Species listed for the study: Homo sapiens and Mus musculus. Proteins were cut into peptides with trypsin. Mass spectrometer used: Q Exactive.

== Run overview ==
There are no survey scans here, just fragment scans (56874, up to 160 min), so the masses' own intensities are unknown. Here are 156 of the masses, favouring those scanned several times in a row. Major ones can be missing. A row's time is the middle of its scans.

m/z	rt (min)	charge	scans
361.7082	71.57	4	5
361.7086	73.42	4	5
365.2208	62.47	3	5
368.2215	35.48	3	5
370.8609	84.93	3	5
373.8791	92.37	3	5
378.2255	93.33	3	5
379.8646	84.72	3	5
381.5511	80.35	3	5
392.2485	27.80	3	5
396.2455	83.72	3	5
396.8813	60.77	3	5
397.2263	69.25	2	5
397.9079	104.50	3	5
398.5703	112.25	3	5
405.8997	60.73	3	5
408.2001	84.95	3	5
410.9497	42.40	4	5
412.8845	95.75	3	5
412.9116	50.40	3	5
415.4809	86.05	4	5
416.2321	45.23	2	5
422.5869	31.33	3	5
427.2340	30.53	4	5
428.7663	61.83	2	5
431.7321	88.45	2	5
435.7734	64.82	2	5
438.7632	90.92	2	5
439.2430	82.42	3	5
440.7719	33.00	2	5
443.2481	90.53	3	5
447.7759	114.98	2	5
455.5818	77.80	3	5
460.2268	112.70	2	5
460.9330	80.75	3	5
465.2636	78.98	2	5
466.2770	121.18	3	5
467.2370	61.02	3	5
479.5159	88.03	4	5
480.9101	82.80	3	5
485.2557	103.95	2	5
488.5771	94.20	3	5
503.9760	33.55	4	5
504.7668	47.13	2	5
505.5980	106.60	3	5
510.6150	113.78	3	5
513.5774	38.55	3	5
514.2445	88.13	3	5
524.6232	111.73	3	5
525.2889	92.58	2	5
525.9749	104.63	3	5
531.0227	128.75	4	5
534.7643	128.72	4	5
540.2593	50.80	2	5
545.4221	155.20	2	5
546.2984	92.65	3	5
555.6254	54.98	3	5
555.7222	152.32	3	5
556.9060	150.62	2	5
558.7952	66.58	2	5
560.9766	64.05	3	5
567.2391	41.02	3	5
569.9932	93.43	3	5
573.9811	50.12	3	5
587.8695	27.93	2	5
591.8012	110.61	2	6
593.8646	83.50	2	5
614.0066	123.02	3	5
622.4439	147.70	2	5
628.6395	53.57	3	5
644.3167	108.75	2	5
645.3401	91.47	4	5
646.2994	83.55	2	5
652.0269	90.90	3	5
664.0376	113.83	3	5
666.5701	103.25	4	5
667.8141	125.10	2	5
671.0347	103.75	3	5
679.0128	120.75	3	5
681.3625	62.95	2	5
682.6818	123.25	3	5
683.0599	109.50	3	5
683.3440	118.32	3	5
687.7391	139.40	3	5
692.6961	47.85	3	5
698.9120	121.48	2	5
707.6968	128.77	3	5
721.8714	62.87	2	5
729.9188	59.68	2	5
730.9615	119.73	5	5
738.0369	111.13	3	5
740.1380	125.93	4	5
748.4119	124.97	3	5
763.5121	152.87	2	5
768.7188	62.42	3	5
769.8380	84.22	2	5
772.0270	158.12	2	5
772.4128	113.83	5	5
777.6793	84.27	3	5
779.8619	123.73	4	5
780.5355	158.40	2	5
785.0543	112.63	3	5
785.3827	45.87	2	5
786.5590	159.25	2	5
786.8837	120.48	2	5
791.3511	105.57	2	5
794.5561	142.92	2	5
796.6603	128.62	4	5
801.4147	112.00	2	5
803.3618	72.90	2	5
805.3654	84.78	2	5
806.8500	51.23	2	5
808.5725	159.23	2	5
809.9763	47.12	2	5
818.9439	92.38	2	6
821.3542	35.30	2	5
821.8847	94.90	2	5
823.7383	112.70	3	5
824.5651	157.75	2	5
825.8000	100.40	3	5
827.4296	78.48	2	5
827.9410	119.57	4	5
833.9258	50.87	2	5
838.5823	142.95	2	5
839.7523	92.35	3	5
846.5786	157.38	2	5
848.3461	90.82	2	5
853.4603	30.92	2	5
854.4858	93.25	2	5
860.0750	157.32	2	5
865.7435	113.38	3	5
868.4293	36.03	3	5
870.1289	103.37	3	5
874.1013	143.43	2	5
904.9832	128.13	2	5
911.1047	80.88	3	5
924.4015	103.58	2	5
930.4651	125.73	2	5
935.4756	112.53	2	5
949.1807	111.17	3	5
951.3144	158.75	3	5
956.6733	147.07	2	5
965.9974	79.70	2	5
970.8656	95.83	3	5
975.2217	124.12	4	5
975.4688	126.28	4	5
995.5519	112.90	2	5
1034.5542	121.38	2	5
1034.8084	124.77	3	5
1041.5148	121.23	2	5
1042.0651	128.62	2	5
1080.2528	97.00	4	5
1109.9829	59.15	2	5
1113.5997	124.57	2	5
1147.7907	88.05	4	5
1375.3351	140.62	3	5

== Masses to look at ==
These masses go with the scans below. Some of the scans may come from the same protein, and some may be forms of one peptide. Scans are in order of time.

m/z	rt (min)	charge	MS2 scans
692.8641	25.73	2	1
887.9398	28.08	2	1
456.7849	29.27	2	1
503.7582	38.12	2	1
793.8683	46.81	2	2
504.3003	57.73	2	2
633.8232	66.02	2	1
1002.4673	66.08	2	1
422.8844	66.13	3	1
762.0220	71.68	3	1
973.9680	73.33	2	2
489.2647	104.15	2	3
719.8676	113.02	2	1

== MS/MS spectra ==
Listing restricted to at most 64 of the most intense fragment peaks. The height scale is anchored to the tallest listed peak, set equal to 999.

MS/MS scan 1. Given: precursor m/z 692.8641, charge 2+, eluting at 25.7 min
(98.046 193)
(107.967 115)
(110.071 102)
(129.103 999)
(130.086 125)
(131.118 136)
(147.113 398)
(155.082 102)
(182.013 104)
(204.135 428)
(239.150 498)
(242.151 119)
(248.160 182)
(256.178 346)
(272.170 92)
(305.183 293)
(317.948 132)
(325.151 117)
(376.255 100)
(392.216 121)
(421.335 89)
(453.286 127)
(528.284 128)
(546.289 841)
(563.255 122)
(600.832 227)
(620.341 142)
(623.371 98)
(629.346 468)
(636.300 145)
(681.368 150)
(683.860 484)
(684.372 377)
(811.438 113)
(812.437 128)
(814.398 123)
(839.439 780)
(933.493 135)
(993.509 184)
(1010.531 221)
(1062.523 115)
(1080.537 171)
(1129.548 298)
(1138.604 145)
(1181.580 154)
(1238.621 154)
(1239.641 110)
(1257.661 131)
Proposed peptide: VRPQAEGTPGSTGK (99%)
Protein: Activity-dependent neuroprotector homeobox protein 2 (ADNP2, Q6IQ32)
Fragment assignments: y1-H2O = 129.103 | y1-NH3 = 130.086 | y1 = 147.113 | int PG = 155.082 | y2 = 204.135 | b2-NH3 = 239.150 | b2 = 256.178 | y3 = 305.183 | y4 = 392.216 | y6-H2O = 528.284 | y6 = 546.289 | b6 = 681.368 | prec-H2O++ = 683.860 | a8 = 811.438 | b8 = 839.439 | b10 = 993.509 | b11-H2O = 1062.523 | b11 = 1080.537 | y12 = 1129.548 | b12 = 1181.580 | b13 = 1238.621

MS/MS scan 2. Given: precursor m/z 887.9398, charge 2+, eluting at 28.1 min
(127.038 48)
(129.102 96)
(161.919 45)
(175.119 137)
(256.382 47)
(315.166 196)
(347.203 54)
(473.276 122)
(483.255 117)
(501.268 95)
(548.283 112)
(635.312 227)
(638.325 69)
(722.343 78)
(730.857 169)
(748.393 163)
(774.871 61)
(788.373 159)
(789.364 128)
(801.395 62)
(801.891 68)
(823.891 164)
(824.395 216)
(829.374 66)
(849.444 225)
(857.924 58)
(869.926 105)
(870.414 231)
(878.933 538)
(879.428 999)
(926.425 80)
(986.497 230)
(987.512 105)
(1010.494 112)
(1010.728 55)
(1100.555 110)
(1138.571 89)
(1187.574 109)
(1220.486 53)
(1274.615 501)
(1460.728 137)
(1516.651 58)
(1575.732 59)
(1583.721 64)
Proposed peptide: KADSVSSNHTLSSNATR (99%)
Protein: Neurotensin receptor type 1 (NTSR1, P30989)
Fragment assignments: y1 = 175.119 | b3 = 315.166 | y3 = 347.203 | b5-H2O = 483.255 | b5 = 501.268 | y5 = 548.283 | y6 = 635.312 | y14-NH3++ = 722.343 | y14++ = 730.857 | y7 = 748.393 | y15++ = 788.373 | b8 = 789.364 | y16++ = 823.891 | y16++ iso1 = 824.395 | y8 = 849.444 | prec-H2O++ = 878.933 | prec-NH3++ = 879.428 | b9 = 926.425 | y9 = 986.497 | y10 = 1100.555 | y11 = 1187.574 | y12 = 1274.615 | y14 = 1460.728 | y15 = 1575.732 | b16-NH3 = 1583.721

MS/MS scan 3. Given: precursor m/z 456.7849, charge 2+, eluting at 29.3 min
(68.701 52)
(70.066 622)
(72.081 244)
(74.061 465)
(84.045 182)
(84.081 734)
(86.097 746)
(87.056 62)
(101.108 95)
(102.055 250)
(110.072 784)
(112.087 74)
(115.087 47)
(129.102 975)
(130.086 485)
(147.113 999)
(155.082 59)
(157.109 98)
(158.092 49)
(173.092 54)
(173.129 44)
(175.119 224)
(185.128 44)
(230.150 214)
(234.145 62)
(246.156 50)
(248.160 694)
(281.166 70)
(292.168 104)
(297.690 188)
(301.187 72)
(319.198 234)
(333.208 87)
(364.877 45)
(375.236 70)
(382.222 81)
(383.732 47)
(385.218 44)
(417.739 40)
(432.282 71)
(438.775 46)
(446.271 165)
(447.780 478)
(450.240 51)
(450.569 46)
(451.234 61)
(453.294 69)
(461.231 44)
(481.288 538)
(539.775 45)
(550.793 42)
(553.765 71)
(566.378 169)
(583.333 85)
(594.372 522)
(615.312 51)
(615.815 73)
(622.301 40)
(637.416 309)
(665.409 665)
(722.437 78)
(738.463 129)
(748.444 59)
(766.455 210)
Proposed peptide: RVQLPATK (45%); RVQPLATK (40%)
These differ by one swap of neighbours.
Protein: Tight junction protein ZO-3 (Tjp3, Q9QXY1, Mus musculus), if the peptide is right
Fragment assignments (best match): immonium P = 70.066 | immonium V = 72.081 | immonium T = 74.061 | immonium Q-NH3 = 84.045 | immonium K-NH3 = 84.081 | immonium L/I = 86.097 | immonium K = 101.108 | immonium R-NH3 = 112.087 | y1-H2O = 129.102 | y1-NH3 = 130.086 | y1 = 147.113 | int AT-H2O = 155.082 | int AT = 173.092 | y2-H2O = 230.150 | y2 = 248.160 | b5++ = 297.690 | y3-H2O = 301.187 | y3 = 319.198 | b6++ = 333.208 | b7++ = 383.732 | prec-H2O++ = 447.780 | a5 = 566.378 | b5 = 594.372 | a6 = 637.416 | b6 = 665.409 | a7 = 738.463 | b7-H2O = 748.444 | b7 = 766.455

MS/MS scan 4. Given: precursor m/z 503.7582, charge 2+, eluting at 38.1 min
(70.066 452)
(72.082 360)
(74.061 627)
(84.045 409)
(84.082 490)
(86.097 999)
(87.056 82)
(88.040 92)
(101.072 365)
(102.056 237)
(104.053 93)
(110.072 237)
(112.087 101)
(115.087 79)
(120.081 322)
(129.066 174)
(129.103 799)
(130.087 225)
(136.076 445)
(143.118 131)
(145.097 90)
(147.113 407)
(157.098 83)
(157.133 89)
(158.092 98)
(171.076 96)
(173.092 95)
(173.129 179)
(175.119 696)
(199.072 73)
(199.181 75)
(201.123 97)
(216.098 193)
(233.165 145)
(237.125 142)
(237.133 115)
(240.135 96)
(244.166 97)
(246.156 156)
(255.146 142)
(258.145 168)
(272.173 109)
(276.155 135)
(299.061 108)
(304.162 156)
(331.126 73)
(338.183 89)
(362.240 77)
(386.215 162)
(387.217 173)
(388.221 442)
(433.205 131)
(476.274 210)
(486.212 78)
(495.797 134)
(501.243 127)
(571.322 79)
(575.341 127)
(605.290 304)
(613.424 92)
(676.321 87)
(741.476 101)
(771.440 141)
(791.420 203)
Proposed peptide: TNDTVSIEK (99%)
Protein: Activity-dependent neuroprotector homeobox protein 2 (ADNP2, Q6IQ32)
Fragment assignments: immonium V = 72.082 | a1 = 74.061 | immonium E-H2O = 84.045 | immonium K-NH3 = 84.082 | immonium L/I = 86.097 | immonium N = 87.056 | immonium D = 88.040 | immonium E = 102.056 | y1-H2O = 129.103 | y1-NH3 = 130.087 | y1 = 147.113 | b2-NH3 = 199.072 | b2 = 216.098 | y2-H2O = 258.145 | y2 = 276.155 | b3 = 331.126 | y4 = 476.274 | y5 = 575.341 | y7 = 791.420

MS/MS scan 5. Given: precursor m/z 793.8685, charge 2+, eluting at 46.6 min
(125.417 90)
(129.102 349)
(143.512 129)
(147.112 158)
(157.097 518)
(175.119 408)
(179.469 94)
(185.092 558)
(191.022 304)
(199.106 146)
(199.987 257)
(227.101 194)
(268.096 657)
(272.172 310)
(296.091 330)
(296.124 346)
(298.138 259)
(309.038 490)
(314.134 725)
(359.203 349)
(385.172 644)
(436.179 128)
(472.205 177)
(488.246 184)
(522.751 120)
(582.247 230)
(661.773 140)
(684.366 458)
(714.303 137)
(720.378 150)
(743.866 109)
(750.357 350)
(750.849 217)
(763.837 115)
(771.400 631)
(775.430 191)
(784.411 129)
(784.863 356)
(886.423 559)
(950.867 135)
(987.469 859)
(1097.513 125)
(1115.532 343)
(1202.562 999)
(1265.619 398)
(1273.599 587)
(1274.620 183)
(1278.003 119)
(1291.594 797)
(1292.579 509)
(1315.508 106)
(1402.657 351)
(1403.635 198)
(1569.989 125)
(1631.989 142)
Proposed peptide: SPEASQTDSPVESPR (99%)
Protein: Tight junction protein ZO-3 (TJP3, O95049)
Fragment assignments: a2 = 157.097 | y1 = 175.119 | b2 = 185.092 | int PE-CO = 199.106 | int PE = 227.101 | y2 = 272.172 | b3-H2O = 296.124 | int PEA = 298.138 | b3 = 314.134 | y3 = 359.203 | b4 = 385.172 | b5 = 472.205 | y4 = 488.246 | b6-H2O = 582.247 | y6 = 684.366 | y14++ = 750.357 | y7 = 771.400 | prec-H2O++ = 784.863 | y8 = 886.423 | y9 = 987.469 | y10-H2O = 1097.513 | y10 = 1115.532 | y11 = 1202.562 | y12 = 1273.599 | y13 = 1402.657

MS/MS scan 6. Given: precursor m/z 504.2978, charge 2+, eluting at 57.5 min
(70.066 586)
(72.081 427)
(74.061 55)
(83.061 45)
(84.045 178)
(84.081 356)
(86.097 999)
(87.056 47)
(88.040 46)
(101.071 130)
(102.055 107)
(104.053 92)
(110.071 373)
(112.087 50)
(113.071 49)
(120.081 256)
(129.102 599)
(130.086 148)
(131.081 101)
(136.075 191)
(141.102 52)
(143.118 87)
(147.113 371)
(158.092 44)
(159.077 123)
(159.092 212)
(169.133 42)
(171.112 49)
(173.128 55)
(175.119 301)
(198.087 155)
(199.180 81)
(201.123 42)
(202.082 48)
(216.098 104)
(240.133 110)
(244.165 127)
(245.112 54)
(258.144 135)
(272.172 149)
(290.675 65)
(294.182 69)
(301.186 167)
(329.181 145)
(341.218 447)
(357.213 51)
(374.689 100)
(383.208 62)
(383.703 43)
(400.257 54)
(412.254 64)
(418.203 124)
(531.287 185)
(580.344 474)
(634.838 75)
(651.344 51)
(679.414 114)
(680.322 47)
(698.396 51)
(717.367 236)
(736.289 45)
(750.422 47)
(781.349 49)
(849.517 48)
Proposed peptide: QSIQKYIK (65%)
Protein: Histone H1.0 (H1-0, P07305), if the peptide is right
Fragment assignments: immonium Q-NH3 = 84.045 | immonium K-NH3 = 84.081 | immonium L/I = 86.097 | a1 = 101.071 | y1-H2O = 129.102 | y1-NH3 = 130.086 | immonium Y = 136.075 | y1 = 147.113 | b2-H2O = 198.087 | b2 = 216.098 | a3 = 301.186 | b3 = 329.181 | y5 = 679.414

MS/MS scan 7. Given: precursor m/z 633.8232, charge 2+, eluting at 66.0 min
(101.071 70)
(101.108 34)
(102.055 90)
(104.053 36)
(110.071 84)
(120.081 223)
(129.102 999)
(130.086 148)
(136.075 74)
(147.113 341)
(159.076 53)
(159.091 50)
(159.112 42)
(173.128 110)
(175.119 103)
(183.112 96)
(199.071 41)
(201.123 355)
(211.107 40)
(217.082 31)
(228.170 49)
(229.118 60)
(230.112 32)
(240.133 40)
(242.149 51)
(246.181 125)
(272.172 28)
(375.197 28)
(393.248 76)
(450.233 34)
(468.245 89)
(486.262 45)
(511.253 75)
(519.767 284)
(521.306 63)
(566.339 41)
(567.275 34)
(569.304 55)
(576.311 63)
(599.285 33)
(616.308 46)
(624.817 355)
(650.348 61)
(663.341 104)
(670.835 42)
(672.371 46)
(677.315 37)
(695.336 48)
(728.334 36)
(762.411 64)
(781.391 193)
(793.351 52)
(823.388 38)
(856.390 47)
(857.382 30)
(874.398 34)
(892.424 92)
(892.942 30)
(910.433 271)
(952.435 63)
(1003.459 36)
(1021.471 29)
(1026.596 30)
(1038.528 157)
Proposed peptide: EVKEMEQFVK (99%)
Protein: Testin (TES, Q9UGI8)
Fragment assignments: immonium Q = 101.071 | immonium K = 101.108 | a1 = 102.055 | immonium M = 104.053 | immonium F = 120.081 | y1-H2O = 129.102 | y1-NH3 = 130.086 | y1 = 147.113 | a2 = 201.123 | b2-H2O = 211.107 | y2-H2O = 228.170 | b2 = 229.118 | y2 = 246.181 | y3 = 393.248 | b4-H2O = 468.245 | y8-NH3++ = 511.253 | y8++ = 519.767 | y4 = 521.306 | y9++ = 569.304 | b5-H2O = 599.285 | prec-H2O++ = 624.817 | y5 = 650.348 | b6-H2O = 728.334 | y6 = 781.391 | b7-H2O = 856.390 | b7 = 874.398 | y7-H2O = 892.424 | y7 = 910.433 | b8-H2O = 1003.459 | b8 = 1021.471 | y8 = 1038.528
Further peaks fit a co-eluting peptide: SAATSGAGSTTSGVVSGSLGSR (3+), giving b2 = 159.076 | y1 = 175.119 | b3 = 230.112 | y6 = 576.311 | y7 = 663.341 | y8 = 762.411

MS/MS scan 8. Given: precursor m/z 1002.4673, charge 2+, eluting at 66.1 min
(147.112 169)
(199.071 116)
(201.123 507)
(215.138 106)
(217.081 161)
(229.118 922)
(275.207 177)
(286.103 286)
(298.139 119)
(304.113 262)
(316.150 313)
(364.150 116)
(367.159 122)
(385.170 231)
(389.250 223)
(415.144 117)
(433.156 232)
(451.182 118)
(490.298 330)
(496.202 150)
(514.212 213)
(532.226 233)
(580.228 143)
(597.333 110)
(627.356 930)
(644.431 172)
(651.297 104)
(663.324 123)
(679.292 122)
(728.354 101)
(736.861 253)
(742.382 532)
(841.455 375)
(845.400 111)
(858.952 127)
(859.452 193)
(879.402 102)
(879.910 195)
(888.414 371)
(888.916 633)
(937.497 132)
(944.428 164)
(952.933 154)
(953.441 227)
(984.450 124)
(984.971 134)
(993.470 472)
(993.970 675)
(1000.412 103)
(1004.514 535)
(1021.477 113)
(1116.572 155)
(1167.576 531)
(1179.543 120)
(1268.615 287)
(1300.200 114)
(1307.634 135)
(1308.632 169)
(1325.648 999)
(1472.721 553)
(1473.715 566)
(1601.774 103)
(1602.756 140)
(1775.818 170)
Proposed peptide: VESSEFGTYYVDHTNKK (99%)
Protein: Protein salvador homolog 1 (SAV1, Q9H4B6)
Fragment assignments: y1 = 147.112 | int ES-H2O = 199.071 | a2 = 201.123 | int ES = 217.081 | b2 = 229.118 | y2 = 275.207 | int ESS-H2O = 286.103 | b3-H2O = 298.139 | int ESS = 304.113 | b3 = 316.150 | int SEF = 364.150 | b4-H2O = 385.170 | y3 = 389.250 | int ESSE = 433.156 | int SSEF = 451.182 | y4 = 490.298 | b5-H2O = 514.212 | b5 = 532.226 | y5 = 627.356 | a6 = 651.297 | y11++ = 663.324 | b6 = 679.292 | y12-NH3++ = 728.354 | y12++ = 736.861 | y6 = 742.382 | y7 = 841.455 | y15-H2O++ = 879.402 | y15-H2O++ iso1 = 879.910 | y15++ = 888.414 | y15++ iso1 = 888.916 | y16-NH3++ = 944.428 | y16++ = 952.933 | y16++ iso1 = 953.441 | prec-H2O++ = 993.470 | prec-H2O++ iso1 = 993.970 | y8 = 1004.514 | y9 = 1167.576 | y10 = 1268.615 | y11-H2O = 1307.634 | y11-H2O iso1 = 1308.632 | y11 = 1325.648 | y12 = 1472.721 | y12 iso1 = 1473.715 | y15 = 1775.818

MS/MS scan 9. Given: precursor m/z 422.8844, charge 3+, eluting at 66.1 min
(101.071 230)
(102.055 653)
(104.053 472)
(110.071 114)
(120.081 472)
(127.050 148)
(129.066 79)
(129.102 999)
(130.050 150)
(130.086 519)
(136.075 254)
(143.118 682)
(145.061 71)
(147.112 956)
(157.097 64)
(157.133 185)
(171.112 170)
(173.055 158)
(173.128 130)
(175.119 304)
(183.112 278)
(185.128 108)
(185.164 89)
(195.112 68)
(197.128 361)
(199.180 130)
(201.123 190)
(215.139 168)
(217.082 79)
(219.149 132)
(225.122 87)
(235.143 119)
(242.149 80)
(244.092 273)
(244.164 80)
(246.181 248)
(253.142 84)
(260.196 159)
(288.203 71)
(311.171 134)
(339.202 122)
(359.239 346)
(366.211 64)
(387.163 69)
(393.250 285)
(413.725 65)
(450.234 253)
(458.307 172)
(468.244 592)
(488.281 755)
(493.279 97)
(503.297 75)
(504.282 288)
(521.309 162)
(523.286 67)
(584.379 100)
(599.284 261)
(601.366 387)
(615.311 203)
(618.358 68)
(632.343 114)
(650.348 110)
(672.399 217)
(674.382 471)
Same neutral mass as scan 7, at another charge and at about the same time. Recurring here: that scan's y1, y2, y3, y4 and y5.
Proposed peptide: EVKEMEQFVK (99%)
Protein: Testin (TES, Q9UGI8)
Fragment assignments: immonium Q = 101.071 | a1 = 102.055 | immonium M = 104.053 | immonium F = 120.081 | y1-H2O = 129.102 | y1-NH3 = 130.086 | y1 = 147.112 | y3++ = 197.128 | a2 = 201.123 | y2 = 246.181 | b3-H2O = 339.202 | y3 = 393.250 | b4-H2O = 468.244 | y4-H2O = 503.297 | y4-NH3 = 504.282 | y4 = 521.309 | b5-H2O = 599.284 | y5-H2O = 632.343 | y5 = 650.348

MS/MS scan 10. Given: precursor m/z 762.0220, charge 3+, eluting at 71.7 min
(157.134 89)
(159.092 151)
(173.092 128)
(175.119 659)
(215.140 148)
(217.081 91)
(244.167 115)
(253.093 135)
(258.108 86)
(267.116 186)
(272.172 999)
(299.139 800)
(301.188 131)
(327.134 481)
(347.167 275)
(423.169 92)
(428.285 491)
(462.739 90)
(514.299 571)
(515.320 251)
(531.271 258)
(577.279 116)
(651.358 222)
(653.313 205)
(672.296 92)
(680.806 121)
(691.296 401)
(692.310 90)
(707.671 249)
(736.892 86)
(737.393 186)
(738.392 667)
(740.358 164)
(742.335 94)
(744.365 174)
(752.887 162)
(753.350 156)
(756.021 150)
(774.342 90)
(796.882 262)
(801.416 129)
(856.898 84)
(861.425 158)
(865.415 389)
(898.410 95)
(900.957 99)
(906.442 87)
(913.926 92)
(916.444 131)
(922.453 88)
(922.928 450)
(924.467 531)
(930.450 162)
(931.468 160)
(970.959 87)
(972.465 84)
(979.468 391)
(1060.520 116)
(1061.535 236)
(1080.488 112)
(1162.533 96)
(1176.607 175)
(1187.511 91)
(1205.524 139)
Proposed peptide: YYIDHNTNTTHWSHPLER (99%)
Protein: Protein salvador homolog 1 (SAV1, Q9H4B6)
Fragment assignments: immonium W = 159.092 | y1 = 175.119 | int DH = 253.093 | a2 = 299.139 | b2 = 327.134 | y7++ = 462.739 | y4 = 514.299 | y8++ = 531.271 | y5 = 651.358 | y16+++ = 653.313 | b11-NH3++ = 672.296 | b11++ = 680.806 | b5 = 692.310 | y17+++ = 707.671 | y6 = 738.392 | prec-H2O+++ = 756.021 | y13++ = 796.882 | y14-NH3++ = 856.898 | y14++ = 865.415 | y15-H2O++ = 913.926 | y15++ = 922.928 | y7 = 924.467 | y16-NH3++ = 970.959 | y16++ = 979.468 | y8 = 1061.535 | b10-H2O = 1205.524

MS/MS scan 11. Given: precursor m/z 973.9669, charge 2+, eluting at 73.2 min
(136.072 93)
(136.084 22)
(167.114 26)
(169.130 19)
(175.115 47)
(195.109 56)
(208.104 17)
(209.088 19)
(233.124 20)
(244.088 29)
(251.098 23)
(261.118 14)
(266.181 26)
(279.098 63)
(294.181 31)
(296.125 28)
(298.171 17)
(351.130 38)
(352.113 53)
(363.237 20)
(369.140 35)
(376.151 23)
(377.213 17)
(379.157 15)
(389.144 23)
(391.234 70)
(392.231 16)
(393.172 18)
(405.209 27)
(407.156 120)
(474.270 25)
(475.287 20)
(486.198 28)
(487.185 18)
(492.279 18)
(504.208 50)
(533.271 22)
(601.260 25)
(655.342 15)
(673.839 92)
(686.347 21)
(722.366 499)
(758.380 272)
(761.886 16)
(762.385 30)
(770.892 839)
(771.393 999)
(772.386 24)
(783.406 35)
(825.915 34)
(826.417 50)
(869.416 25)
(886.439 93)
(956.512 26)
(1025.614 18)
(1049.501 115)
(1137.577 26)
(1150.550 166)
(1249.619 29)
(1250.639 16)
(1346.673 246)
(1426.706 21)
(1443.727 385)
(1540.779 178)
Proposed peptide: YDQPPPVTYQPQQTER (99%)
Protein: Protein salvador homolog 1 (SAV1, Q9H4B6)
Fragment assignments: b2 = 279.098 | int PPV = 294.181 | b3-H2O = 389.144 | int PPPV = 391.234 | y3 = 405.209 | b3 = 407.156 | b4-H2O = 486.198 | b4-NH3 = 487.185 | int PPPVT = 492.279 | b4 = 504.208 | y4 = 533.271 | b5 = 601.260 | int PPPVTY = 655.342 | y11++ = 673.839 | int PPVTYQ = 686.347 | y12++ = 722.366 | y6 = 758.380 | y13-H2O++ = 761.886 | y13-NH3++ = 762.385 | y13++ = 770.892 | y13++ iso1 = 771.393 | y14-H2O++ = 825.915 | y14-H2O++ iso1 = 826.417 | y7-NH3 = 869.416 | y7 = 886.439 | y8 = 1049.501 | y9 = 1150.550 | y10 = 1249.619 | y11 = 1346.673 | y12-NH3 = 1426.706 | y12 = 1443.727 | y13 = 1540.779

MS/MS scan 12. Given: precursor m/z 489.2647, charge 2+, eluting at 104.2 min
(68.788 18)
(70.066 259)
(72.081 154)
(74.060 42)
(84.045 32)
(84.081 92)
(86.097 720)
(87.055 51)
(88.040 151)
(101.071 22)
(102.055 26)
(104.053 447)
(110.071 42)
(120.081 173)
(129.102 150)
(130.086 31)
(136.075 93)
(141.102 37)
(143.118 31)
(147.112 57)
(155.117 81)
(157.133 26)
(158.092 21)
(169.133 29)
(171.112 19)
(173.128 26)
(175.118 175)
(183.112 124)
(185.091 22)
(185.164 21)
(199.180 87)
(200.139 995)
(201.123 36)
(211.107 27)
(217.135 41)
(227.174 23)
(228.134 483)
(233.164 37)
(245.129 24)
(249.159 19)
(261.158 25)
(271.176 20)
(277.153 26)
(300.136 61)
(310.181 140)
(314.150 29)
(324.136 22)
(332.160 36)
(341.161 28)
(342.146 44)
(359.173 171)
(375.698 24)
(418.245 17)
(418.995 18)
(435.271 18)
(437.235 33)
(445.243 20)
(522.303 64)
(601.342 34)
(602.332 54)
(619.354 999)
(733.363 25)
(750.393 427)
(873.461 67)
Proposed peptide: NLMPSFIR (99%)
Protein: Protein salvador homolog 1 (SAV1, Q9H4B6)
Fragment assignments: immonium P = 70.066 | immonium L/I = 86.097 | a1 = 87.055 | immonium M = 104.053 | immonium F = 120.081 | y1-NH3 = 158.092 | y1 = 175.118 | int PS = 185.091 | a2 = 200.139 | b2-NH3 = 211.107 | int LM-CO = 217.135 | b2 = 228.134 | int FI-CO = 233.164 | int LM = 245.129 | int FI = 261.158 | y2-NH3 = 271.176 | y5++ = 310.181 | int PSF-H2O = 314.150 | int PSF = 332.160 | b3-H2O = 341.161 | b3-NH3 = 342.146 | b3 = 359.173 | y6++ = 375.698 | y3-NH3 = 418.245 | y3 = 435.271 | int PSFI = 445.243 | y4 = 522.303 | y5-H2O = 601.342 | y5-NH3 = 602.332 | y5 = 619.354 | y6-NH3 = 733.363 | y6 = 750.393

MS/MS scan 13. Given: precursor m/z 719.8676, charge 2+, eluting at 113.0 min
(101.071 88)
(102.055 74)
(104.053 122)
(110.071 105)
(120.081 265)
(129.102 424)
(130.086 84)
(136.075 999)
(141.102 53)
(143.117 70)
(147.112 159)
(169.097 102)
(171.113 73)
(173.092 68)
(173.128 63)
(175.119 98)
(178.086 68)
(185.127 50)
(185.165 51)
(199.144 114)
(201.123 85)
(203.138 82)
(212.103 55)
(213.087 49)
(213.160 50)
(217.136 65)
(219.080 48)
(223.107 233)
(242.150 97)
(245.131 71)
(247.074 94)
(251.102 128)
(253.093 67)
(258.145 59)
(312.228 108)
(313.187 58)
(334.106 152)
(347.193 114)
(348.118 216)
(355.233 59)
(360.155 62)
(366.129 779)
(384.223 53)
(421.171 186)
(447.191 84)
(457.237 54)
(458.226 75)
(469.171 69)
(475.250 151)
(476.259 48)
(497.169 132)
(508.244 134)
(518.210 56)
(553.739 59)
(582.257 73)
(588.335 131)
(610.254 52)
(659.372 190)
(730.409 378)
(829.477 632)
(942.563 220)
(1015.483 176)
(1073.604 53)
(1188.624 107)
Proposed peptide: YSDMIVAAIQAEK (99%)
Protein: Histone H1.0 (H1-0, P07305)
Fragment assignments: immonium Q = 101.071 | immonium E = 102.055 | immonium M = 104.053 | y1-H2O = 129.102 | y1-NH3 = 130.086 | immonium Y = 136.075 | int VA-CO = 143.117 | y1 = 147.112 | int VA = 171.113 | int AI = 185.127 | int IV-CO = 185.165 | int IV = 213.160 | int MI-CO = 217.136 | int DM-CO = 219.080 | a2 = 223.107 | int IQ = 242.150 | int MI = 245.131 | int DM = 247.074 | b2 = 251.102 | y2-H2O = 258.145 | int AIQ = 313.187 | int SDM = 334.106 | y3 = 347.193 | b3-H2O = 348.118 | int IVAA = 355.233 | int DMI = 360.155 | b3 = 366.129 | int AAIQ = 384.223 | int SDMI = 447.191 | y4-H2O = 457.237 | y4-NH3 = 458.226 | a4 = 469.171 | y4 = 475.250 | b4 = 497.169 | a5 = 582.257 | y5 = 588.335 | b5 = 610.254 | y6 = 659.372 | y7 = 730.409 | y8 = 829.477 | y9 = 942.563 | y10 = 1073.604 | y11 = 1188.624

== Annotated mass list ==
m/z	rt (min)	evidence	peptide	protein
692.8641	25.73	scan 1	VRPQAEGTPGSTGK	ADNP2
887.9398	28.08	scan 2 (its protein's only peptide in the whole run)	KADSVSSNHTLSSNATR	NTSR1 (rests on one peptide)
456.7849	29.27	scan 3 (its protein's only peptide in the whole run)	RVQLPATK (only a guess)	Tjp3, if the peptide is right (rests on one peptide)
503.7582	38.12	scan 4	TNDTVSIEK	ADNP2
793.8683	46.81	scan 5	SPEASQTDSPVESPR	TJP3
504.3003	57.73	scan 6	QSIQKYIK (uncertain)	H1-0, if the peptide is right
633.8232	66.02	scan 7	EVKEMEQFVK	TES
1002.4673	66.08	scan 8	VESSEFGTYYVDHTNKK	SAV1
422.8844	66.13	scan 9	EVKEMEQFVK	TES
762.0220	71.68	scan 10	YYIDHNTNTTHWSHPLER	SAV1
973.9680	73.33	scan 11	YDQPPPVTYQPQQTER	SAV1
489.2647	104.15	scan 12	NLMPSFIR	SAV1
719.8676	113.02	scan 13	YSDMIVAAIQAEK	H1-0

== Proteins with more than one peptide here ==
- Scans 1 and 4: 2 peptides of Activity-dependent neuroprotector homeobox protein 2 (ADNP2, Q6IQ32). These scans cover residues 200-208 and 859-872 of its 1131 residues.
- Scans 8, 10, 11 and 12: 4 peptides of Protein salvador homolog 1 (SAV1, Q9H4B6). These scans cover residues 32-39, 216-233, 243-259 and 273-288 of its 383 residues.